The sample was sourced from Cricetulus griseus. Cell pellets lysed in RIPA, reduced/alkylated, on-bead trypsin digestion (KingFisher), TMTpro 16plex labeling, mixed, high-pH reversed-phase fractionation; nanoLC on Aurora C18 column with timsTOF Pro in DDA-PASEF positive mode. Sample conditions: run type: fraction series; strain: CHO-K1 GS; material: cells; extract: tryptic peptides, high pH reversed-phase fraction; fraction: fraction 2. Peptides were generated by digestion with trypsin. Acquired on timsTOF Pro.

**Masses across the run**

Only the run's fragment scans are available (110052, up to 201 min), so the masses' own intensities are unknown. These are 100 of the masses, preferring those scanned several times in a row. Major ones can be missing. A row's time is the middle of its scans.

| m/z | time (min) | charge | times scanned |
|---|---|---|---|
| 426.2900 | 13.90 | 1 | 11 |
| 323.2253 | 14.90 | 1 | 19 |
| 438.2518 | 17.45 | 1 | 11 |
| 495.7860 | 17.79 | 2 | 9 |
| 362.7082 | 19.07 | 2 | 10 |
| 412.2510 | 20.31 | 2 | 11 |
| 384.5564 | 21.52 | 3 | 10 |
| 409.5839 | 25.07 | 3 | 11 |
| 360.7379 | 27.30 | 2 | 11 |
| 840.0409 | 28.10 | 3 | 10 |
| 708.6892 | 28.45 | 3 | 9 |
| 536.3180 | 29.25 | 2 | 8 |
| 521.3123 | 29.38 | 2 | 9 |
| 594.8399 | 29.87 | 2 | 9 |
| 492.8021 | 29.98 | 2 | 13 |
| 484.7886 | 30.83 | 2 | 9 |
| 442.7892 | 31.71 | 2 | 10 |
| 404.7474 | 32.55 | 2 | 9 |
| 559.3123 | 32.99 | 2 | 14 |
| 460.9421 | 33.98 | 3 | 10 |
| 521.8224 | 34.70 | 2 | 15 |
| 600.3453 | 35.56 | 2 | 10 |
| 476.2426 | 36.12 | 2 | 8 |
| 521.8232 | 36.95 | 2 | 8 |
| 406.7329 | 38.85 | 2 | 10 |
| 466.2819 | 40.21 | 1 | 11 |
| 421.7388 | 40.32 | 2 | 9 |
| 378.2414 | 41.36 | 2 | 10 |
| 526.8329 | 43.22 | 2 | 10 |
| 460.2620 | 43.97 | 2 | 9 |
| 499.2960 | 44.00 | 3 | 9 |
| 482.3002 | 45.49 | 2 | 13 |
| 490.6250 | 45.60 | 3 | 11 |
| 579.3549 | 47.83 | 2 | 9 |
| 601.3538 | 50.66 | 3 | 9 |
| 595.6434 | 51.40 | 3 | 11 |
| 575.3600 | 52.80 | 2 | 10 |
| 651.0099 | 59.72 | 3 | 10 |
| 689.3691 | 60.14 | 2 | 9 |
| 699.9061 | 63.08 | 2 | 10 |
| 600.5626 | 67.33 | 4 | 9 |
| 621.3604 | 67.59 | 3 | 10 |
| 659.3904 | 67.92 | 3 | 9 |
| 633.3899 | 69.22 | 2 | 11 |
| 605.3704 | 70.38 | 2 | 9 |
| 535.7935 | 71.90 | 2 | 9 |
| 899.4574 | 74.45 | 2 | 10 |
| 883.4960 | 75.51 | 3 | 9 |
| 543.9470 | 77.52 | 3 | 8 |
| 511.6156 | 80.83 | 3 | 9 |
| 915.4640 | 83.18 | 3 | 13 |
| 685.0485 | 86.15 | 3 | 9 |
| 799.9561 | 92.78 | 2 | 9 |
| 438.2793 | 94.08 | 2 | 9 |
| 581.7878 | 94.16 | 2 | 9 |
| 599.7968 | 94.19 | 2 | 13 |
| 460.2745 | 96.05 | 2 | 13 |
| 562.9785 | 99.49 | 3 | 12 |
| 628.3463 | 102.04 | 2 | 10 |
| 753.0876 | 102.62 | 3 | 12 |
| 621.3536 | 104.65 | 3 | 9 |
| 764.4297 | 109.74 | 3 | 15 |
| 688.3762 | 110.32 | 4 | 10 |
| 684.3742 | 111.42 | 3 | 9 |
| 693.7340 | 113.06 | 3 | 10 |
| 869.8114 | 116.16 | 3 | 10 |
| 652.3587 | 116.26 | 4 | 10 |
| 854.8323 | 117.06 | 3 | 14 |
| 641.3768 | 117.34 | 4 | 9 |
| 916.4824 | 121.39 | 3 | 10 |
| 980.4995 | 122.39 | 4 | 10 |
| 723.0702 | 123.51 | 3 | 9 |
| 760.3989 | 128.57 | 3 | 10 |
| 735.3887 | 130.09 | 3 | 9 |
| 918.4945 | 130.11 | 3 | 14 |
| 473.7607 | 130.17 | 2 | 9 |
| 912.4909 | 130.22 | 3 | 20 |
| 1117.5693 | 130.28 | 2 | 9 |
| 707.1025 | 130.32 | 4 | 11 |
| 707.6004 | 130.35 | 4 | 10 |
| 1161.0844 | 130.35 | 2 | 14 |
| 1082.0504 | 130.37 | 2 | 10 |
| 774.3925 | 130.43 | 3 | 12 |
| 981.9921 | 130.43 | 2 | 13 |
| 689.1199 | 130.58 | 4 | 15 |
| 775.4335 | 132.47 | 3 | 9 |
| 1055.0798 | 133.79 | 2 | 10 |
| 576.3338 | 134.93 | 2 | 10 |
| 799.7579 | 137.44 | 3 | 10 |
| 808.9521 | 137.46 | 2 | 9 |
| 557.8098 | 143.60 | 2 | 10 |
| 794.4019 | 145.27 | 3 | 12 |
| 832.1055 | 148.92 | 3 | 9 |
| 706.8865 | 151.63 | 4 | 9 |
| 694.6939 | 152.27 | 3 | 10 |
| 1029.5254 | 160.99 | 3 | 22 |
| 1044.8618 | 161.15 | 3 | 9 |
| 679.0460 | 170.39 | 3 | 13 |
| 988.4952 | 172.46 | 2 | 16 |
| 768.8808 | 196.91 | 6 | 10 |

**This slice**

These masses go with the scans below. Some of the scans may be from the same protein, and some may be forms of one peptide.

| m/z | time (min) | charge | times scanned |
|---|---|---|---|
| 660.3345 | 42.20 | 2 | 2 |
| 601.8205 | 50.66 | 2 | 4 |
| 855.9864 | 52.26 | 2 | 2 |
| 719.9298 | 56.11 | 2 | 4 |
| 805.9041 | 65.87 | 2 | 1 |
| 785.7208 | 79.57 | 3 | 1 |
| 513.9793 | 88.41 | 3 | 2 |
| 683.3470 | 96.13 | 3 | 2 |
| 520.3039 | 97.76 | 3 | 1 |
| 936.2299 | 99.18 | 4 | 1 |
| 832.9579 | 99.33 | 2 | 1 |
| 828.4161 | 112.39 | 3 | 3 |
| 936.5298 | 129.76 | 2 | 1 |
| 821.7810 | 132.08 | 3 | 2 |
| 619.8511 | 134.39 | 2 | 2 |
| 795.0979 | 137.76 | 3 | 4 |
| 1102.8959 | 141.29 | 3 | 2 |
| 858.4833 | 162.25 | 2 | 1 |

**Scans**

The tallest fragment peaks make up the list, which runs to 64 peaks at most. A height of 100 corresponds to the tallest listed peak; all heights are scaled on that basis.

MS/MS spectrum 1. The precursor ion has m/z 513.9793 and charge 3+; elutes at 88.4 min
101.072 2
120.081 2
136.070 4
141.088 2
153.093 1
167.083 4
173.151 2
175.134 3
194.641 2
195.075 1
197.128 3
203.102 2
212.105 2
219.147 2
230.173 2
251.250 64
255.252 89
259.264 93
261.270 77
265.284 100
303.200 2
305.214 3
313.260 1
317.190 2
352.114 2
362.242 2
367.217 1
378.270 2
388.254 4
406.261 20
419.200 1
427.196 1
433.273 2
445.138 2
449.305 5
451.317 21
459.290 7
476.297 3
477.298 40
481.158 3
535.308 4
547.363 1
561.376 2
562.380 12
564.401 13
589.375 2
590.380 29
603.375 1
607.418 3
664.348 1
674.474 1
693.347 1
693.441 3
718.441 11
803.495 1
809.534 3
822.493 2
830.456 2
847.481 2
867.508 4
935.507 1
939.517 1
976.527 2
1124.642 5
Top candidate: [TMTpro]-TALQEEIK[TMTpro]
Posterior probability: 0.99
Protein: Ras GTPase-activating-like protein IQGAP1 (I79_022378, G3IF62)
What each peak is:
101.072 2 imm Q
120.081 2 ?
136.070 4 ?
141.088 2 ?
153.093 1 ?
167.083 4 ?
173.151 2 ?
175.134 3 ?
194.641 2 ?
195.075 1 ?
197.128 3 ?
203.102 2 ?
212.105 2 ?
219.147 2 ?
230.173 2 ?
251.250 64 ?
255.252 89 ?
259.264 93 ?
261.270 77 ?
265.284 100 ?
303.200 2 ?
305.214 3 tag ion
313.260 1 ?
317.190 2 ?
352.114 2 ?
362.242 2 ?
367.217 1 ?
378.270 2 a1
388.254 4 ?
406.261 20 b1
419.200 1 ?
427.196 1 ?
433.273 2 ?
445.138 2 ?
449.305 5 a2
451.317 21 y1
459.290 7 b2-H2O
476.297 3 ?
477.298 40 b2
481.158 3 ?
535.308 4 ?
547.363 1 ?
561.376 2 ?
562.380 12 a3
564.401 13 y2
589.375 2 ?
590.380 29 b3
603.375 1 ?
607.418 3 ?
664.348 1 ?
674.474 1 ?
693.347 1 ?
693.441 3 y3
718.441 11 b4
803.495 1 ?
809.534 3 ?
822.493 2 y4
830.456 2 b5-NH3
847.481 2 b5
867.508 4 ?
935.507 1 ?
939.517 1 ?
976.527 2 b6
1124.642 5 ?

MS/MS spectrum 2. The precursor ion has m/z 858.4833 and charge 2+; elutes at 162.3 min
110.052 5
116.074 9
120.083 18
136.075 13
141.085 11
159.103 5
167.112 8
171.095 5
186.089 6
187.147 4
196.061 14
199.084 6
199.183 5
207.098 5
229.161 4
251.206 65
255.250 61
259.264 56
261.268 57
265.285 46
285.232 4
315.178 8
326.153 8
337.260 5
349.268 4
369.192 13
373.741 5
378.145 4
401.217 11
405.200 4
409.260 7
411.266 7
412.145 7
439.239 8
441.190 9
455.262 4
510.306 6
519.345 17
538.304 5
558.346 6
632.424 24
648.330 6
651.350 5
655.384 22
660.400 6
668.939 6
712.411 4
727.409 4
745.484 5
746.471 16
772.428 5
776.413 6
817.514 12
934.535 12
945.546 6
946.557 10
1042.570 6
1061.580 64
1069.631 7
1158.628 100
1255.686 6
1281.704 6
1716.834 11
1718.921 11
Top candidate: [TMTpro]-TLINAEDPPMIVV
Posterior probability: 0.99
Protein: Ras GTPase-activating-like protein IQGAP1 (I79_022378, G3IF62)
What each peak is:
110.052 5 ?
116.074 9 ?
120.083 18 ?
136.075 13 ?
141.085 11 ?
159.103 5 ?
167.112 8 ?
171.095 5 ?
186.089 6 ?
187.147 4 ?
196.061 14 ?
199.084 6 ?
199.183 5 ?
207.098 5 ?
229.161 4 ?
251.206 65 ?
255.250 61 ?
259.264 56 ?
261.268 57 ?
265.285 46 ?
285.232 4 ?
315.178 8 ?
326.153 8 internal PPM
337.260 5 ?
349.268 4 ?
369.192 13 ?
373.741 5 ?
378.145 4 ?
401.217 11 ?
405.200 4 ?
409.260 7 ?
411.266 7 ?
412.145 7 ?
439.239 8 internal PPMI
441.190 9 ?
455.262 4 ?
510.306 6 ?
519.345 17 b2
538.304 5 internal PPMIV
558.346 6 ?
632.424 24 b3
648.330 6 ?
651.350 5 ?
655.384 22 y6
660.400 6 ?
668.939 6 ?
712.411 4 ?
727.409 4 ?
745.484 5 ?
746.471 16 b4
772.428 5 ?
776.413 6 ?
817.514 12 b5
934.535 12 ?
945.546 6 ?
946.557 10 b6
1042.570 6 ?
1061.580 64 b7
1069.631 7 ?
1158.628 100 b8
1255.686 6 b9
1281.704 6 ?
1716.834 11 ?
1718.921 11 ?

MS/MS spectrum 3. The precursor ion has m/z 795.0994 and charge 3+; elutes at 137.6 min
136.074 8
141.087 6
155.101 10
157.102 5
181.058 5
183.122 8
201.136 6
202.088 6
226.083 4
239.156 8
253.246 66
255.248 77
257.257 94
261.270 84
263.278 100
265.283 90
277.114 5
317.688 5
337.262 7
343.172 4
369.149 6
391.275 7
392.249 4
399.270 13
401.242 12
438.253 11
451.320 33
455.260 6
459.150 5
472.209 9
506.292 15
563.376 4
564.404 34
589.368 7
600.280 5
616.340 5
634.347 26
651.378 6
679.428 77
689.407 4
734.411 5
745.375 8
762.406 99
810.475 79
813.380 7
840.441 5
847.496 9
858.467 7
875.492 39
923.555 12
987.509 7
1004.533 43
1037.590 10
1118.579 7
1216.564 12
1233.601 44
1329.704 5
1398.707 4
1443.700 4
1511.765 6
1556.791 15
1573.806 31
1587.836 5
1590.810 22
Top candidate: [TMTpro]-SNQQLENDLNLMDIK[TMTpro]
Posterior probability: 0.99
Protein: Ras GTPase-activating-like protein IQGAP1 (I79_022378, G3IF62)
What each peak is:
136.074 8 ?
141.087 6 ?
155.101 10 ?
157.102 5 ?
181.058 5 ?
183.122 8 ?
201.136 6 ?
202.088 6 ?
226.083 4 ?
239.156 8 ?
253.246 66 ?
255.248 77 ?
257.257 94 ?
261.270 84 ?
263.278 100 ?
265.283 90 ?
277.114 5 ?
317.688 5 ?
337.262 7 ?
343.172 4 ?
369.149 6 ?
391.275 7 ?
392.249 4 b1
399.270 13 ?
401.242 12 ?
438.253 11 ?
451.320 33 y1
455.260 6 ?
459.150 5 ?
472.209 9 ?
506.292 15 b2
563.376 4 ?
564.404 34 y2
589.368 7 ?
600.280 5 ?
616.340 5 b3-H2O
634.347 26 b3
651.378 6 ?
679.428 77 y3
689.407 4 ?
734.411 5 a4
745.375 8 b4-NH3
762.406 99 b4
810.475 79 y4
813.380 7 ?
840.441 5 ?
847.496 9 a5
858.467 7 b5-NH3
875.492 39 b5
923.555 12 y5
987.509 7 b6-NH3
1004.533 43 b6
1037.590 10 y6
1118.579 7 b7
1216.564 12 b8-NH3
1233.601 44 b8
1329.704 5 ?
1398.707 4 ?
1443.700 4 b10-NH3
1511.765 6 ?
1556.791 15 b11-NH3
1573.806 31 b11
1587.836 5 ?
1590.810 22 ?

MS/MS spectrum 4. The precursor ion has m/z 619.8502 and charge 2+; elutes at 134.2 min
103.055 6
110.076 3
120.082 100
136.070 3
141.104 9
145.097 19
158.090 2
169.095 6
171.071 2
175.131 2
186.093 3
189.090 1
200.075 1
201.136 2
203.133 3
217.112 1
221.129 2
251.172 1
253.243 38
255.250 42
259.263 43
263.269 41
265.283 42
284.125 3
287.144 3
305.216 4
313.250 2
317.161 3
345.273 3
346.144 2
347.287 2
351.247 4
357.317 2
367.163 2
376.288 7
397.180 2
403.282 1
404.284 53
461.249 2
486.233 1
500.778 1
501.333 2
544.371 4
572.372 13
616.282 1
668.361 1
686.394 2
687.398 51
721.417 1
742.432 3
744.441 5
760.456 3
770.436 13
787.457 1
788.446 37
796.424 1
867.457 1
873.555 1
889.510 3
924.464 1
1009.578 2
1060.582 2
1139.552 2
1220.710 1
Top candidate: [TMTpro]-VPADTFTAL
Posterior probability: 0.90
Protein: Ras GTPase-activating-like protein IQGAP1 (I79_022378, G3IF62)
What each peak is:
103.055 6 ?
110.076 3 ?
120.082 100 imm F
136.070 3 ?
141.104 9 ?
145.097 19 ?
158.090 2 ?
169.095 6 internal PA
171.071 2 ?
175.131 2 ?
186.093 3 ?
189.090 1 ?
200.075 1 ?
201.136 2 ?
203.133 3 ?
217.112 1 ?
221.129 2 ?
251.172 1 ?
253.243 38 ?
255.250 42 ?
259.263 43 ?
263.269 41 ?
265.283 42 ?
284.125 3 internal PAD
287.144 3 ?
305.216 4 tag ion
313.250 2 ?
317.161 3 ?
345.273 3 ?
346.144 2 ?
347.287 2 ?
351.247 4 ?
357.317 2 ?
367.163 2 ?
376.288 7 a1
397.180 2 ?
403.282 1 ?
404.284 53 b1
461.249 2 ?
486.233 1 ?
500.778 1 ?
501.333 2 b2
544.371 4 ?
572.372 13 b3
616.282 1 ?
668.361 1 ?
686.394 2 ?
687.398 51 b4
721.417 1 ?
742.432 3 ?
744.441 5 ?
760.456 3 a5
770.436 13 b5-H2O
787.457 1 ?
788.446 37 b5
796.424 1 ?
867.457 1 ?
873.555 1 ?
889.510 3 ?
924.464 1 ?
1009.578 2 ?
1060.582 2 ?
1139.552 2 ?
1220.710 1 ?

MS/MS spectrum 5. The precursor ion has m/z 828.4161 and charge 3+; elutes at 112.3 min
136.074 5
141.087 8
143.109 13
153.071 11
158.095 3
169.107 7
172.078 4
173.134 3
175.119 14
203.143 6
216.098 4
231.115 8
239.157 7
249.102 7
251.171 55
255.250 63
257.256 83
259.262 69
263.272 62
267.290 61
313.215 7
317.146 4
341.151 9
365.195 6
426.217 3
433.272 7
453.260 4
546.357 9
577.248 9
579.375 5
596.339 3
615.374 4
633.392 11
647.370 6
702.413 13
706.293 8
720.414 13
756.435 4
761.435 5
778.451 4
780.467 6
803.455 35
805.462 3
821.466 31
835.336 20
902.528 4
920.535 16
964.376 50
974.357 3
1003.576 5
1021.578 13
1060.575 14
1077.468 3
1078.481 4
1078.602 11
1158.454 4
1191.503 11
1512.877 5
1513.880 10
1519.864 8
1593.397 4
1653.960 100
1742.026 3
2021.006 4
Top candidate: [TMTpro]-QLSSTVTGLTNIEEENC[Carbamidomethyl]QR
Posterior probability: 0.99
Protein: Ras GTPase-activating-like protein IQGAP1 (I79_022378, G3IF62)
What each peak is:
136.074 5 ?
141.087 8 ?
143.109 13 ?
153.071 11 ?
158.095 3 y1-NH3
169.107 7 ?
172.078 4 ?
173.134 3 ?
175.119 14 y1
203.143 6 ?
216.098 4 ?
231.115 8 ?
239.157 7 ?
249.102 7 ?
251.171 55 ?
255.250 63 ?
257.256 83 ?
259.262 69 ?
263.272 62 ?
267.290 61 ?
313.215 7 ?
317.146 4 ?
341.151 9 ?
365.195 6 ?
426.217 3 ?
433.272 7 b1
453.260 4 ?
546.357 9 b2
577.248 9 y4
579.375 5 ?
596.339 3 ?
615.374 4 b3-H2O
633.392 11 b3
647.370 6 ?
702.413 13 b4-H2O
706.293 8 y5
720.414 13 b4
756.435 4 ?
761.435 5 ?
778.451 4 ?
780.467 6 ?
803.455 35 b5-H2O
805.462 3 ?
821.466 31 b5
835.336 20 y6
902.528 4 b6-H2O
920.535 16 b6
964.376 50 y7
974.357 3 ?
1003.576 5 b7-H2O
1021.578 13 b7
1060.575 14 ?
1077.468 3 y8
1078.481 4 y8 isotope
1078.602 11 b8
1158.454 4 ?
1191.503 11 y9
1512.877 5 ?
1513.880 10 ?
1519.864 8 b12
1593.397 4 ?
1653.960 100 ?
1742.026 3 ?
2021.006 4 b16

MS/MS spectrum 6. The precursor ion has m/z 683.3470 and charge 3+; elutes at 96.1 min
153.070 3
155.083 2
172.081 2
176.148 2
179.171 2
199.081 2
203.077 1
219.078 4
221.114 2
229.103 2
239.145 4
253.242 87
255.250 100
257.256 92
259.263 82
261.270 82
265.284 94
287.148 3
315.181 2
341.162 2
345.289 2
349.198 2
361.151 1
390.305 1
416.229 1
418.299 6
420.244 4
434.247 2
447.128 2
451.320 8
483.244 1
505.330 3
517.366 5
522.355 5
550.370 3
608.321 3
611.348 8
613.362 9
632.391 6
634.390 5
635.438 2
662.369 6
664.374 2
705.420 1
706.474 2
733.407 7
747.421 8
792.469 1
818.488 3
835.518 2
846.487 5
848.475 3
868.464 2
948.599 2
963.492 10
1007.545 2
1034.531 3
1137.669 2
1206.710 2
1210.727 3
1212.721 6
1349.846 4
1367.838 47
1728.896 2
Top candidate: [TMTpro]-LVDDTDAMSNAC[Carbamidomethyl]K[TMTpro]
Posterior probability: 0.90
Protein: Leptin receptor overlapping transcript-like 1 (Leprotl1, G3H618)
What each peak is:
153.070 3 ?
155.083 2 ?
172.081 2 ?
176.148 2 ?
179.171 2 ?
199.081 2 ?
203.077 1 ?
219.078 4 ?
221.114 2 ?
229.103 2 ?
239.145 4 ?
253.242 87 ?
255.250 100 ?
257.256 92 ?
259.263 82 ?
261.270 82 ?
265.284 94 ?
287.148 3 ?
315.181 2 ?
341.162 2 ?
345.289 2 ?
349.198 2 ?
361.151 1 ?
390.305 1 a1
416.229 1 ?
418.299 6 b1
420.244 4 ?
434.247 2 ?
447.128 2 ?
451.320 8 y1
483.244 1 ?
505.330 3 ?
517.366 5 b2
522.355 5 ?
550.370 3 ?
608.321 3 ?
611.348 8 y2
613.362 9 ?
632.391 6 b3
634.390 5 ?
635.438 2 ?
662.369 6 ?
664.374 2 y3-H2O
705.420 1 ?
706.474 2 ?
733.407 7 ?
747.421 8 b4
792.469 1 ?
818.488 3 ?
835.518 2 ?
846.487 5 ?
848.475 3 b5
868.464 2 ?
948.599 2 ?
963.492 10 b6
1007.545 2 ?
1034.531 3 b7
1137.669 2 ?
1206.710 2 ?
1210.727 3 ?
1212.721 6 ?
1349.846 4 ?
1367.838 47 ?
1728.896 2 ?

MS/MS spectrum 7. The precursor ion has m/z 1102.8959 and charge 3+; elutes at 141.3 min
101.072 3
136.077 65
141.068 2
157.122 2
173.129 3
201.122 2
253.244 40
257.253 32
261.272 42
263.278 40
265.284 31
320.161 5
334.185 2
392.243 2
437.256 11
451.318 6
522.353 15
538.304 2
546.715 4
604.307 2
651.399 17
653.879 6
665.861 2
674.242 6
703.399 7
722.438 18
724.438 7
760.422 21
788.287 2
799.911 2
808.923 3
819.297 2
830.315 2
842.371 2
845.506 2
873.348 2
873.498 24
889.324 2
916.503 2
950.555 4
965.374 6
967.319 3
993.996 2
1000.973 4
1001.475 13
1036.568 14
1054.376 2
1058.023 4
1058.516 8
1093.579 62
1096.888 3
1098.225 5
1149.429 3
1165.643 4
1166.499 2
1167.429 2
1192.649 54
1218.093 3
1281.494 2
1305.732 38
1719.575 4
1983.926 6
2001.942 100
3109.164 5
Top candidate: [TMTpro]-SPDVGLYGVIPEC[Carbamidomethyl]GETYQSDLAEAK[TMTpro]
Posterior probability: 0.99
Protein: Ras GTPase-activating-like protein IQGAP1 (I79_022378, G3IF62)
What each peak is:
101.072 3 imm Q
136.077 65 imm Y
141.068 2 ?
157.122 2 ?
173.129 3 ?
201.122 2 ?
253.244 40 ?
257.253 32 ?
261.272 42 ?
263.278 40 ?
265.284 31 ?
320.161 5 internal YGV
334.185 2 ?
392.243 2 b1
437.256 11 ?
451.318 6 y1
522.353 15 y2
538.304 2 ?
546.715 4 ?
604.307 2 ?
651.399 17 y3
653.879 6 ?
665.861 2 ?
674.242 6 internal PEC[Carbamidomethyl]GET
703.399 7 b4
722.438 18 y4
724.438 7 ?
760.422 21 b5
788.287 2 ?
799.911 2 y12-NH3^2
808.923 3 ?
819.297 2 ?
830.315 2 ?
842.371 2 ?
845.506 2 a6
873.348 2 ?
873.498 24 b6
889.324 2 ?
916.503 2 ?
950.555 4 y6
965.374 6 ?
967.319 3 ?
993.996 2 ?
1000.973 4 ?
1001.475 13 y15^2
1036.568 14 b7
1054.376 2 ?
1058.023 4 y16^2
1058.516 8 y16^2 isotope
1093.579 62 b8
1096.888 3 prec-H2O^3
1098.225 5 ?
1149.429 3 ?
1165.643 4 y8
1166.499 2 ?
1167.429 2 ?
1192.649 54 b9
1218.093 3 ?
1281.494 2 ?
1305.732 38 b10
1719.575 4 ?
1983.926 6 y15-H2O
2001.942 100 y15
3109.164 5 ?

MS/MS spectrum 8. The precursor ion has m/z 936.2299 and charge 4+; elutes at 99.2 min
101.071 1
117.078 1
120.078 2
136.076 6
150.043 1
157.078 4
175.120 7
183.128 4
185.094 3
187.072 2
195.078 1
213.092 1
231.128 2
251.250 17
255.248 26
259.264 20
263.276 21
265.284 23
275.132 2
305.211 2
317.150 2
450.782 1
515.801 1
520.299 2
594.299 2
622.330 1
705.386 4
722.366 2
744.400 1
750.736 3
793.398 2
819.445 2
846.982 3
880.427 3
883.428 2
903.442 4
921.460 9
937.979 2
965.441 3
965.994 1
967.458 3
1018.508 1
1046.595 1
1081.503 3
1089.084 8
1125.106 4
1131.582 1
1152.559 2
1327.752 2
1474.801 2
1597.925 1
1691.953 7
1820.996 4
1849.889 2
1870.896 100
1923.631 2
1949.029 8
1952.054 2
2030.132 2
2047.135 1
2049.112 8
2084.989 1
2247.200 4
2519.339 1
Top candidate: [TMTpro]-QSGQTDPLQK[TMTpro]EEVQAGVDAANSSAQQYQR
Posterior probability: 0.99
Protein: Ras GTPase-activating-like protein IQGAP1 (I79_022378, G3IF62)
What each peak is:
101.071 1 imm Q
117.078 1 ?
120.078 2 ?
136.076 6 imm Y
150.043 1 ?
157.078 4 ?
175.120 7 y1
183.128 4 ?
185.094 3 ?
187.072 2 ?
195.078 1 ?
213.092 1 ?
231.128 2 ?
251.250 17 ?
255.248 26 ?
259.264 20 ?
263.276 21 ?
265.284 23 ?
275.132 2 ?
305.211 2 ?
317.150 2 ?
450.782 1 ?
515.801 1 ?
520.299 2 b2
594.299 2 y4
622.330 1 ?
705.386 4 b4
722.366 2 y5
744.400 1 ?
750.736 3 ?
793.398 2 y6
819.445 2 ?
846.982 3 ?
880.427 3 y7
883.428 2 ?
903.442 4 b6-H2O
921.460 9 b6
937.979 2 ?
965.441 3 ?
965.994 1 ?
967.458 3 y8
1018.508 1 b7
1046.595 1 ?
1081.503 3 y9
1089.084 8 b14^2
1125.106 4 ?
1131.582 1 b8
1152.559 2 y10
1327.752 2 ?
1474.801 2 ?
1597.925 1 ?
1691.953 7 b10
1820.996 4 b11
1849.889 2 ?
1870.896 100 ?
1923.631 2 ?
1949.029 8 ?
1952.054 2 ?
2030.132 2 ?
2047.135 1 ?
2049.112 8 b13
2084.989 1 ?
2247.200 4 ?
2519.339 1 b18

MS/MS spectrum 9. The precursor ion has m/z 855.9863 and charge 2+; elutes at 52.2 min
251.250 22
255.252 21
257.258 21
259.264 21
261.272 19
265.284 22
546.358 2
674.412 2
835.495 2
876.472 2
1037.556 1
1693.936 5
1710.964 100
Top candidate: [TMTpro]-QLQSDQQQK[TMTpro]
Posterior probability: 0.90
Protein: Ras GTPase-activating-like protein IQGAP1 (I79_022378, G3IF62)
What each peak is:
251.250 22 ?
255.252 21 ?
257.258 21 ?
259.264 21 ?
261.272 19 ?
265.284 22 ?
546.358 2 b2
674.412 2 b3
835.495 2 y4
876.472 2 b5
1037.556 1 y6
1693.936 5 ?
1710.964 100 prec

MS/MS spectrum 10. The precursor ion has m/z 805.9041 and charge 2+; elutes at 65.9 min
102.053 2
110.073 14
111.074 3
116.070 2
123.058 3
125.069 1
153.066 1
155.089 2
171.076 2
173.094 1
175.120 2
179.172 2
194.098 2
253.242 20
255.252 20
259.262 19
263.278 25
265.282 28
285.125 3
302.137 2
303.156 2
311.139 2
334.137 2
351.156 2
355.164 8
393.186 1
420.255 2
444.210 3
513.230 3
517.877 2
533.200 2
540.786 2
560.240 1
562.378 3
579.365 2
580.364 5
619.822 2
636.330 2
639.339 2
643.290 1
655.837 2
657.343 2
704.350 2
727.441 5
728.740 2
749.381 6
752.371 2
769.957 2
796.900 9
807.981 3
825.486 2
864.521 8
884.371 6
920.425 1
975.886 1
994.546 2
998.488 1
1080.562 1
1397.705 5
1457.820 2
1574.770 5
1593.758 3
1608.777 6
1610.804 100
Top candidate: [Acetyl]-ATSAASSEHFEK[TMTpro]
Posterior probability: 0.99
Protein: Vesicle transport through interaction with t-SNAREs homolog 1B (Vti1b, A0A8C2MUJ3)
What each peak is:
102.053 2 ?
110.073 14 imm H
111.074 3 ?
116.070 2 ?
123.058 3 ?
125.069 1 ?
153.066 1 ?
155.089 2 ?
171.076 2 ?
173.094 1 ?
175.120 2 ?
179.172 2 ?
194.098 2 ?
253.242 20 ?
255.252 20 ?
259.262 19 ?
263.278 25 ?
265.282 28 ?
285.125 3 ?
302.137 2 b3
303.156 2 ?
311.139 2 ?
334.137 2 ?
351.156 2 ?
355.164 8 b4-H2O
393.186 1 ?
420.255 2 ?
444.210 3 b5
513.230 3 b6-H2O
517.877 2 ?
533.200 2 ?
540.786 2 y6^2
560.240 1 ?
562.378 3 ?
579.365 2 ?
580.364 5 y2
619.822 2 y8^2
636.330 2 ?
639.339 2 ?
643.290 1 ?
655.837 2 ?
657.343 2 ?
704.350 2 ?
727.441 5 y3
728.740 2 ?
749.381 6 y11^2
752.371 2 ?
769.957 2 ?
796.900 9 prec-H2O^2
807.981 3 ?
825.486 2 ?
864.521 8 ?
884.371 6 b9
920.425 1 ?
975.886 1 ?
994.546 2 ?
998.488 1 ?
1080.562 1 y6
1397.705 5 ?
1457.820 2 ?
1574.770 5 ?
1593.758 3 ?
1608.777 6 ?
1610.804 100 prec

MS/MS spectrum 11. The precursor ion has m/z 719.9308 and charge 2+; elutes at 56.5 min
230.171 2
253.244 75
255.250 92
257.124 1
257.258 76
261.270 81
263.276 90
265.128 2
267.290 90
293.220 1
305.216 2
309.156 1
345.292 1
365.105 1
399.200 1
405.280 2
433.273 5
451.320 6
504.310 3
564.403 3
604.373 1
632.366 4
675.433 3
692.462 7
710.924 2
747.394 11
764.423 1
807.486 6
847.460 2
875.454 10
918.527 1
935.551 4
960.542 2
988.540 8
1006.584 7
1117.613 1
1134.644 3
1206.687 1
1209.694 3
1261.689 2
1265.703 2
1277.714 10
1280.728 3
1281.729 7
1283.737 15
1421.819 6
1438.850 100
Top candidate: [TMTpro]-QAQDQIK[TMTpro]
Posterior probability: 0.90
Protein: Ezrin (A0A8C2MVS7)
What each peak is:
230.171 2 ?
253.244 75 ?
255.250 92 ?
257.124 1 ?
257.258 76 ?
261.270 81 ?
263.276 90 ?
265.128 2 ?
267.290 90 ?
293.220 1 ?
305.216 2 tag ion
309.156 1 ?
345.292 1 ?
365.105 1 ?
399.200 1 ?
405.280 2 a1
433.273 5 b1
451.320 6 y1
504.310 3 b2
564.403 3 y2
604.373 1 a3
632.366 4 b3
675.433 3 y3-NH3
692.462 7 y3
710.924 2 prec-H2O^2
747.394 11 b4
764.423 1 ?
807.486 6 y4
847.460 2 a5
875.454 10 b5
918.527 1 y5-NH3
935.551 4 y5
960.542 2 a6
988.540 8 b6
1006.584 7 y6
1117.613 1 ?
1134.644 3 ?
1206.687 1 ?
1209.694 3 ?
1261.689 2 ?
1265.703 2 ?
1277.714 10 ?
1280.728 3 ?
1281.729 7 ?
1283.737 15 ?
1421.819 6 ?
1438.850 100 prec

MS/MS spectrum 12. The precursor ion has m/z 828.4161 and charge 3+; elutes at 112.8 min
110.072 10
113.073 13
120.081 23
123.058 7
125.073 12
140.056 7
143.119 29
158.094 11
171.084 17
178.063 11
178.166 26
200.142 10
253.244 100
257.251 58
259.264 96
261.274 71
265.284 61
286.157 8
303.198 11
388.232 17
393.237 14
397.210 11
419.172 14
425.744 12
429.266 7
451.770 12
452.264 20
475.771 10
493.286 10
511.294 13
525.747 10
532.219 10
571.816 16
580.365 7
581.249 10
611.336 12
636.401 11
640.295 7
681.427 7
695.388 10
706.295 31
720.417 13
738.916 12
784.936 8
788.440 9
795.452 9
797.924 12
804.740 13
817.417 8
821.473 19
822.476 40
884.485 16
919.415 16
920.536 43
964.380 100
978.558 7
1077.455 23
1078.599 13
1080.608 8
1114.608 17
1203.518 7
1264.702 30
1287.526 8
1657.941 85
The same precursor as scan 5 and at about the same time. The peaks in common include that scan's b4, b5, b6, b8, y5, y7 and y8.
Top candidate: [TMTpro]-QLSSTVTGLTNIEEENC[Carbamidomethyl]QR
Posterior probability: 0.90
Protein: Ras GTPase-activating-like protein IQGAP1 (I79_022378, G3IF62)
What each peak is:
110.072 10 ?
113.073 13 ?
120.081 23 ?
123.058 7 ?
125.073 12 ?
140.056 7 ?
143.119 29 ?
158.094 11 y1-NH3
171.084 17 ?
178.063 11 ?
178.166 26 ?
200.142 10 ?
253.244 100 ?
257.251 58 ?
259.264 96 ?
261.274 71 ?
265.284 61 ?
286.157 8 ?
303.198 11 ?
388.232 17 ?
393.237 14 ?
397.210 11 ?
419.172 14 ?
425.744 12 ?
429.266 7 ?
451.770 12 ?
452.264 20 ?
475.771 10 ?
493.286 10 ?
511.294 13 ?
525.747 10 ?
532.219 10 ?
571.816 16 ?
580.365 7 ?
581.249 10 ?
611.336 12 ?
636.401 11 ?
640.295 7 ?
681.427 7 ?
695.388 10 ?
706.295 31 y5
720.417 13 b4
738.916 12 ?
784.936 8 ?
788.440 9 ?
795.452 9 ?
797.924 12 ?
804.740 13 ?
817.417 8 ?
821.473 19 b5
822.476 40 ?
884.485 16 ?
919.415 16 ?
920.536 43 b6
964.380 100 y7
978.558 7 ?
1077.455 23 y8
1078.599 13 b8
1080.608 8 ?
1114.608 17 ?
1203.518 7 ?
1264.702 30 ?
1287.526 8 ?
1657.941 85 ?

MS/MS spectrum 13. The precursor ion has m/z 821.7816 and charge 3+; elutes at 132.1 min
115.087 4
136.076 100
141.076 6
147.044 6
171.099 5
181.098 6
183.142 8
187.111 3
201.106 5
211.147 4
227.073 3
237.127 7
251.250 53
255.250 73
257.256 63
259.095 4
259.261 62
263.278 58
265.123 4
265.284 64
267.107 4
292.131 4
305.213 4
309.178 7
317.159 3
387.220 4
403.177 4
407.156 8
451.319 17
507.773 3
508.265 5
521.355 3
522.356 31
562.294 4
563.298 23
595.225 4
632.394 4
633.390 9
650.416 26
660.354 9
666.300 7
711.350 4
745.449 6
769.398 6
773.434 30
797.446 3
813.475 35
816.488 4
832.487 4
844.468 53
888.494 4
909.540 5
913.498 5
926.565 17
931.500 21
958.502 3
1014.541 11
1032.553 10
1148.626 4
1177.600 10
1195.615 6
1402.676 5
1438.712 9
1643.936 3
Top candidate: [TMTpro]-EEPLASTYQDVLYQAK[TMTpro]
Posterior probability: 0.99
Protein: Ras GTPase-activating-like protein IQGAP1 (I79_022378, G3IF62)
What each peak is:
115.087 4 ?
136.076 100 imm Y
141.076 6 ?
147.044 6 ?
171.099 5 ?
181.098 6 ?
183.142 8 ?
187.111 3 ?
201.106 5 ?
211.147 4 ?
227.073 3 ?
237.127 7 ?
251.250 53 ?
255.250 73 ?
257.256 63 ?
259.095 4 ?
259.261 62 ?
263.278 58 ?
265.123 4 ?
265.284 64 ?
267.107 4 ?
292.131 4 internal YQ
305.213 4 tag ion
309.178 7 ?
317.159 3 ?
387.220 4 ?
403.177 4 ?
407.156 8 internal YQD
451.319 17 y1
507.773 3 ?
508.265 5 ?
521.355 3 ?
522.356 31 y2
562.294 4 ?
563.298 23 b2
595.225 4 ?
632.394 4 ?
633.390 9 y3-NH3
650.416 26 y3
660.354 9 b3
666.300 7 ?
711.350 4 ?
745.449 6 ?
769.398 6 ?
773.434 30 b4
797.446 3 ?
813.475 35 y4
816.488 4 ?
832.487 4 ?
844.468 53 b5
888.494 4 ?
909.540 5 y5-NH3
913.498 5 b6-H2O
926.565 17 y5
931.500 21 b6
958.502 3 ?
1014.541 11 b7-H2O
1032.553 10 b7
1148.626 4 ?
1177.600 10 b8-H2O
1195.615 6 b8
1402.676 5 ?
1438.712 9 b10
1643.936 3 ?

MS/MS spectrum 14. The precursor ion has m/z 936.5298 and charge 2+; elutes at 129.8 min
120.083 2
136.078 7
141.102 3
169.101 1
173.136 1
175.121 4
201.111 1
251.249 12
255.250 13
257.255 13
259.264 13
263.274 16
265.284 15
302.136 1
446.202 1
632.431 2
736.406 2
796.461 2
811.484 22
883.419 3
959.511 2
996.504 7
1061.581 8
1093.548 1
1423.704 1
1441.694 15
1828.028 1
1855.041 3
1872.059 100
Relative to scan 2, the neutral mass is about 156.09 Da heavier. Shared peaks include that scan's b3 and b7. Moved by the same mass: that scan's y6 to 811.484 (y7 here).
Top candidate: [TMTpro]-TLINAEDPPMIVVR
Posterior probability: 0.60
Protein: Ras GTPase-activating-like protein IQGAP1 (I79_022378, G3IF62), if the peptide is right
What each peak is:
120.083 2 ?
136.078 7 ?
141.102 3 ?
169.101 1 ?
173.136 1 ?
175.121 4 y1
201.111 1 ?
251.249 12 ?
255.250 13 ?
257.255 13 ?
259.264 13 ?
263.274 16 ?
265.284 15 ?
302.136 1 ?
446.202 1 ?
632.431 2 b3
736.406 2 ?
796.461 2 ?
811.484 22 y7
883.419 3 ?
959.511 2 ?
996.504 7 ?
1061.581 8 b7
1093.548 1 ?
1423.704 1 ?
1441.694 15 ?
1828.028 1 ?
1855.041 3 ?
1872.059 100 prec

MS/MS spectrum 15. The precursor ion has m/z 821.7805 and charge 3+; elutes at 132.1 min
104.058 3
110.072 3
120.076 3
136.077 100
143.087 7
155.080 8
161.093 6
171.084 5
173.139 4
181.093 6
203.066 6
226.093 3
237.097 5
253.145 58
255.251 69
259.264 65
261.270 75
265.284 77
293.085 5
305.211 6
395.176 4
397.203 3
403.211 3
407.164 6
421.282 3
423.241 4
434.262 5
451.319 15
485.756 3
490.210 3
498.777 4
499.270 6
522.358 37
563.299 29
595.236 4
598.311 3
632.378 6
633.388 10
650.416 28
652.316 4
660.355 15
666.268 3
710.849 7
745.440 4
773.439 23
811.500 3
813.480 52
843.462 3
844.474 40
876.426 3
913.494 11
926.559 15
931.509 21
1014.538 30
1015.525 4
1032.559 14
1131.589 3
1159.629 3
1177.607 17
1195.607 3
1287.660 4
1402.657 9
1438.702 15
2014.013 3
Same precursor as scan 13 and at about the same time. Recurring here: scan 13's b7, b8, b10, y1, y2, y3, y4 and y5.
Top candidate: [TMTpro]-EEPLASTYQDVLYQAK[TMTpro]
Posterior probability: 0.99
Protein: Ras GTPase-activating-like protein IQGAP1 (I79_022378, G3IF62)
What each peak is:
104.058 3 ?
110.072 3 ?
120.076 3 ?
136.077 100 imm Y
143.087 7 ?
155.080 8 ?
161.093 6 ?
171.084 5 ?
173.139 4 ?
181.093 6 ?
203.066 6 ?
226.093 3 ?
237.097 5 ?
253.145 58 ?
255.251 69 ?
259.264 65 ?
261.270 75 ?
265.284 77 ?
293.085 5 ?
305.211 6 ?
395.176 4 ?
397.203 3 ?
403.211 3 ?
407.164 6 ?
421.282 3 ?
423.241 4 ?
434.262 5 b1
451.319 15 y1
485.756 3 ?
490.210 3 ?
498.777 4 ?
499.270 6 ?
522.358 37 y2
563.299 29 b2
595.236 4 ?
598.311 3 ?
632.378 6 ?
633.388 10 y3-NH3
650.416 28 y3
652.316 4 ?
660.355 15 b3
666.268 3 ?
710.849 7 ?
745.440 4 a4
773.439 23 b4
811.500 3 ?
813.480 52 y4
843.462 3 ?
844.474 40 b5
876.426 3 ?
913.494 11 b6-H2O
926.559 15 y5
931.509 21 b6
1014.538 30 b7-H2O
1015.525 4 y15^2
1032.559 14 b7
1131.589 3 ?
1159.629 3 ?
1177.607 17 b8-H2O
1195.607 3 b8
1287.660 4 ?
1402.657 9 ?
1438.702 15 b10
2014.013 3 ?

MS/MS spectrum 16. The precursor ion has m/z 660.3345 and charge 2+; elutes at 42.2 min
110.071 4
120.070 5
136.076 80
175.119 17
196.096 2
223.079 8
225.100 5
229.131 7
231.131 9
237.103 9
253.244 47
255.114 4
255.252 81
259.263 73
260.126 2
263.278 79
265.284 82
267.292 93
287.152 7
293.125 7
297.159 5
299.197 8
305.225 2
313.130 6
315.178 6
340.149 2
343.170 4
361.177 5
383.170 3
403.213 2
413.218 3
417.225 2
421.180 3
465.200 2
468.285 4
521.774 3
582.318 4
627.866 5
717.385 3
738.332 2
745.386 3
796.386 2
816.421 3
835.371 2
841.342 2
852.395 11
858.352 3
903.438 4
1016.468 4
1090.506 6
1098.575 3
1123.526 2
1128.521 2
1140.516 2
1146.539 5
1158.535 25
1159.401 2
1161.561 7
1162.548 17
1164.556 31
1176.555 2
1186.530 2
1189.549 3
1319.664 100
Top candidate: [TMTpro]-YNYASNQR
Posterior probability: 0.65
Protein: Ras GTPase-activating-like protein IQGAP1 (I79_022378, G3IF62), if the peptide is right
What each peak is:
110.071 4 ?
120.070 5 ?
136.076 80 imm Y
175.119 17 y1
196.096 2 ?
223.079 8 ?
225.100 5 ?
229.131 7 ?
231.131 9 ?
237.103 9 ?
253.244 47 ?
255.114 4 ?
255.252 81 ?
259.263 73 ?
260.126 2 ?
263.278 79 ?
265.284 82 ?
267.292 93 ?
287.152 7 ?
293.125 7 ?
297.159 5 ?
299.197 8 ?
305.225 2 ?
313.130 6 ?
315.178 6 ?
340.149 2 ?
343.170 4 ?
361.177 5 ?
383.170 3 ?
403.213 2 ?
413.218 3 ?
417.225 2 y3
421.180 3 ?
465.200 2 ?
468.285 4 b1
521.774 3 ?
582.318 4 b2
627.866 5 ?
717.385 3 a3
738.332 2 ?
745.386 3 b3
796.386 2 ?
816.421 3 b4
835.371 2 y7-NH3
841.342 2 ?
852.395 11 y7
858.352 3 ?
903.438 4 b5
1016.468 4 ?
1090.506 6 ?
1098.575 3 ?
1123.526 2 ?
1128.521 2 b7-NH3
1140.516 2 ?
1146.539 5 ?
1158.535 25 ?
1159.401 2 ?
1161.561 7 ?
1162.548 17 ?
1164.556 31 ?
1176.555 2 ?
1186.530 2 ?
1189.549 3 ?
1319.664 100 prec

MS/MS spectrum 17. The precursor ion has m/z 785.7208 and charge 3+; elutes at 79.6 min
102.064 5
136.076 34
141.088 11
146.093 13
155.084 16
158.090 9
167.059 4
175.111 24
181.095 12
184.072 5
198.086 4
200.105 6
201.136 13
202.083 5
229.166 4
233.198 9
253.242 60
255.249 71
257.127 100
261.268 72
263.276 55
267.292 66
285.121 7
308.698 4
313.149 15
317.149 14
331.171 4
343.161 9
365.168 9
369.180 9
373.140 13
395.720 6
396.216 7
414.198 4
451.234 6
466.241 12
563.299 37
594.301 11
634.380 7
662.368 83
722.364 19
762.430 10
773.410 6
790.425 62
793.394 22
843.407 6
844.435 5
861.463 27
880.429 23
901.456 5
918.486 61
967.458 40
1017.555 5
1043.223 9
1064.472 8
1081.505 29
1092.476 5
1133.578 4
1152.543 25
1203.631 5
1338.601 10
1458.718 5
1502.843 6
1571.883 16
Compared with scan 8, the neutral mass is about 1386.75 Da lighter. The peaks in common include that scan's y4, y5, y6, y7, y8, y9 and y10. Moved by the same mass: that scan's b13 to 662.368 (b3 here).
Top candidate: [TMTpro]-EEVQAGVDAANSSAQQYQR
Posterior probability: 0.99
Protein: Ras GTPase-activating-like protein IQGAP1 (I79_022378, G3IF62)
What each peak is:
102.064 5 ?
136.076 34 imm Y
141.088 11 ?
146.093 13 ?
155.084 16 ?
158.090 9 y1-NH3
167.059 4 ?
175.111 24 ?
181.095 12 ?
184.072 5 internal NS-H2O
198.086 4 ?
200.105 6 internal QA
201.136 13 ?
202.083 5 internal NS
229.166 4 ?
233.198 9 ?
253.242 60 ?
255.249 71 ?
257.127 100 internal QQ
261.268 72 ?
263.276 55 ?
267.292 66 ?
285.121 7 ?
308.698 4 ?
313.149 15 ?
317.149 14 ?
331.171 4 ?
343.161 9 internal AGVD
365.168 9 ?
369.180 9 ?
373.140 13 ?
395.720 6 ?
396.216 7 ?
414.198 4 ?
451.234 6 ?
466.241 12 y3
563.299 37 b2
594.301 11 y4
634.380 7 a3
662.368 83 b3
722.364 19 y5
762.430 10 a4
773.410 6 b4-NH3
790.425 62 b4
793.394 22 y6
843.407 6 ?
844.435 5 b5-NH3
861.463 27 b5
880.429 23 y7
901.456 5 b6-NH3
918.486 61 b6
967.458 40 y8
1017.555 5 b7
1043.223 9 ?
1064.472 8 y9-NH3
1081.505 29 y9
1092.476 5 ?
1133.578 4 ?
1152.543 25 y10
1203.631 5 b9
1338.601 10 y12
1458.718 5 b12-NH3
1502.843 6 ?
1571.883 16 ?

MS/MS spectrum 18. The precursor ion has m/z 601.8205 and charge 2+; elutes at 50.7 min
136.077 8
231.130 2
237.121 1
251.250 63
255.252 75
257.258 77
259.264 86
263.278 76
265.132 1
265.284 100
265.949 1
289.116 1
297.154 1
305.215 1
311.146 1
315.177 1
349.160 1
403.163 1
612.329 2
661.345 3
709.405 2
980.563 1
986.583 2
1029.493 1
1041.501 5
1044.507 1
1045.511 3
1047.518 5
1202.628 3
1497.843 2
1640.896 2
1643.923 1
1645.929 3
Top candidate: [TMTpro]-SGYLSSER
Posterior probability: 0.60
Protein: Ezrin (A0A8C2MVS7), if the peptide is right
What each peak is:
136.077 8 imm Y
231.130 2 ?
237.121 1 ?
251.250 63 ?
255.252 75 ?
257.258 77 ?
259.264 86 ?
263.278 76 ?
265.132 1 ?
265.284 100 ?
265.949 1 ?
289.116 1 ?
297.154 1 ?
305.215 1 tag ion
311.146 1 ?
315.177 1 ?
349.160 1 ?
403.163 1 ?
612.329 2 b3
661.345 3 ?
709.405 2 ?
980.563 1 ?
986.583 2 ?
1029.493 1 ?
1041.501 5 ?
1044.507 1 ?
1045.511 3 ?
1047.518 5 ?
1202.628 3 prec
1497.843 2 ?
1640.896 2 ?
1643.923 1 ?
1645.929 3 ?

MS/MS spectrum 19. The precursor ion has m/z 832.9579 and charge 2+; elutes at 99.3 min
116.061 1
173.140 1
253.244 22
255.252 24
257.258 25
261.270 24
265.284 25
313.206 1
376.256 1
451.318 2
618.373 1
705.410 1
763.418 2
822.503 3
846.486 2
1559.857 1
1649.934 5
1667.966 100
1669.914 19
Top candidate: no reliable match

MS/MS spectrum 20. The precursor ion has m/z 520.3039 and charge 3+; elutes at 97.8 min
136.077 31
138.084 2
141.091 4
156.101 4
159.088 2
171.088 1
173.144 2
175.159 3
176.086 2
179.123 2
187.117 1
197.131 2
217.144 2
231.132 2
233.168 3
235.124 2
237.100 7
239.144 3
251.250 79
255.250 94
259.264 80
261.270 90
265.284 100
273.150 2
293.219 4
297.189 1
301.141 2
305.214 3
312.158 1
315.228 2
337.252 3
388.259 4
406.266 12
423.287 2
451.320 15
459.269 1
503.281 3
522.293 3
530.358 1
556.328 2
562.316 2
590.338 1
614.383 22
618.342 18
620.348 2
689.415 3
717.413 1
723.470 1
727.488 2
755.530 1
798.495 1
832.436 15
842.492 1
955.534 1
Top candidate: [TMTpro]-TDPVDIYK[TMTpro]
Posterior probability: 0.99
Protein: Ras GTPase-activating-like protein IQGAP1 (I79_022378, G3IF62)
What each peak is:
136.077 31 imm Y
138.084 2 ?
141.091 4 ?
156.101 4 ?
159.088 2 ?
171.088 1 ?
173.144 2 ?
175.159 3 ?
176.086 2 ?
179.123 2 ?
187.117 1 ?
197.131 2 ?
217.144 2 ?
231.132 2 ?
233.168 3 ?
235.124 2 ?
237.100 7 ?
239.144 3 ?
251.250 79 ?
255.250 94 ?
259.264 80 ?
261.270 90 ?
265.284 100 ?
273.150 2 ?
293.219 4 ?
297.189 1 ?
301.141 2 ?
305.214 3 tag ion
312.158 1 ?
315.228 2 ?
337.252 3 ?
388.259 4 ?
406.266 12 b1
423.287 2 ?
451.320 15 y1
459.269 1 ?
503.281 3 b2-H2O
522.293 3 ?
530.358 1 ?
556.328 2 ?
562.316 2 ?
590.338 1 ?
614.383 22 y2
618.342 18 b3
620.348 2 ?
689.415 3 a4
717.413 1 b4
723.470 1 ?
727.488 2 ?
755.530 1 ?
798.495 1 ?
832.436 15 b5
842.492 1 y4
955.534 1 ?

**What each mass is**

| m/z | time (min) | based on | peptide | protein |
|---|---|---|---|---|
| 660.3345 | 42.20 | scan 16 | [TMTpro]-YNYASNQR (uncertain) | Ras GTPase-activating-like protein IQGAP1 (G3IF62), if the peptide is right |
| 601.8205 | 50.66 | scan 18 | [TMTpro]-SGYLSSER (uncertain) | Ezrin (A0A8C2MVS7), if the peptide is right |
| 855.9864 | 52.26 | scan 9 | [TMTpro]-QLQSDQQQK[TMTpro] | Ras GTPase-activating-like protein IQGAP1 (G3IF62) |
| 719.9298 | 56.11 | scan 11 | [TMTpro]-QAQDQIK[TMTpro] | Ezrin (A0A8C2MVS7) |
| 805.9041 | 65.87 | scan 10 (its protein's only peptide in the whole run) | [Acetyl]-ATSAASSEHFEK[TMTpro] | Vti1b (rests on one peptide) |
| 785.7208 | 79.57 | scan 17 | [TMTpro]-EEVQAGVDAANSSAQQYQR | Ras GTPase-activating-like protein IQGAP1 (G3IF62) |
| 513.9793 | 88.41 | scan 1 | [TMTpro]-TALQEEIK[TMTpro] | Ras GTPase-activating-like protein IQGAP1 (G3IF62) |
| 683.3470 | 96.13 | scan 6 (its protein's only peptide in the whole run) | [TMTpro]-LVDDTDAMSNAC[Carbamidomethyl]K[TMTpro] | Leprotl1 (rests on one peptide) |
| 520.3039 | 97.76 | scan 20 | [TMTpro]-TDPVDIYK[TMTpro] | Ras GTPase-activating-like protein IQGAP1 (G3IF62) |
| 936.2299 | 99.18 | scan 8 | [TMTpro]-QSGQTDPLQK[TMTpro]EEVQAGVDAANSSAQQYQR | Ras GTPase-activating-like protein IQGAP1 (G3IF62) |
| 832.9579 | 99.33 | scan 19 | no label | - |
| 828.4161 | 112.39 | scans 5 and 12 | [TMTpro]-QLSSTVTGLTNIEEENC[Carbamidomethyl]QR | Ras GTPase-activating-like protein IQGAP1 (G3IF62) |
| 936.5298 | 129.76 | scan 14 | [TMTpro]-TLINAEDPPMIVVR (uncertain) | Ras GTPase-activating-like protein IQGAP1 (G3IF62), if the peptide is right |
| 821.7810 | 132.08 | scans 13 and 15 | [TMTpro]-EEPLASTYQDVLYQAK[TMTpro] | Ras GTPase-activating-like protein IQGAP1 (G3IF62) |
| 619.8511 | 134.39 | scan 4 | [TMTpro]-VPADTFTAL | Ras GTPase-activating-like protein IQGAP1 (G3IF62) |
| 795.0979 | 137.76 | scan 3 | [TMTpro]-SNQQLENDLNLMDIK[TMTpro] | Ras GTPase-activating-like protein IQGAP1 (G3IF62) |
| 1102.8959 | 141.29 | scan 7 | [TMTpro]-SPDVGLYGVIPEC[Carbamidomethyl]GETYQSDLAEAK[TMTpro] | Ras GTPase-activating-like protein IQGAP1 (G3IF62) |
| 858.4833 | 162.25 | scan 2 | [TMTpro]-TLINAEDPPMIVV | Ras GTPase-activating-like protein IQGAP1 (G3IF62) |

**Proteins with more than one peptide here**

- Scans 1, 2, 3, 4, 5, 7, 8, 9, 12, 13, 15, 17 and 20: 11 peptides of Ras GTPase-activating-like protein IQGAP1 (I79_022378, G3IF62). These scans cover residues 232-240, 251-266, 349-357, 359-387, 478-496, 648-672, 857-869, 902-916, 1028-1035 and 1089-1096 of its 1675 residues. Scans 14 and 16 may belong here too.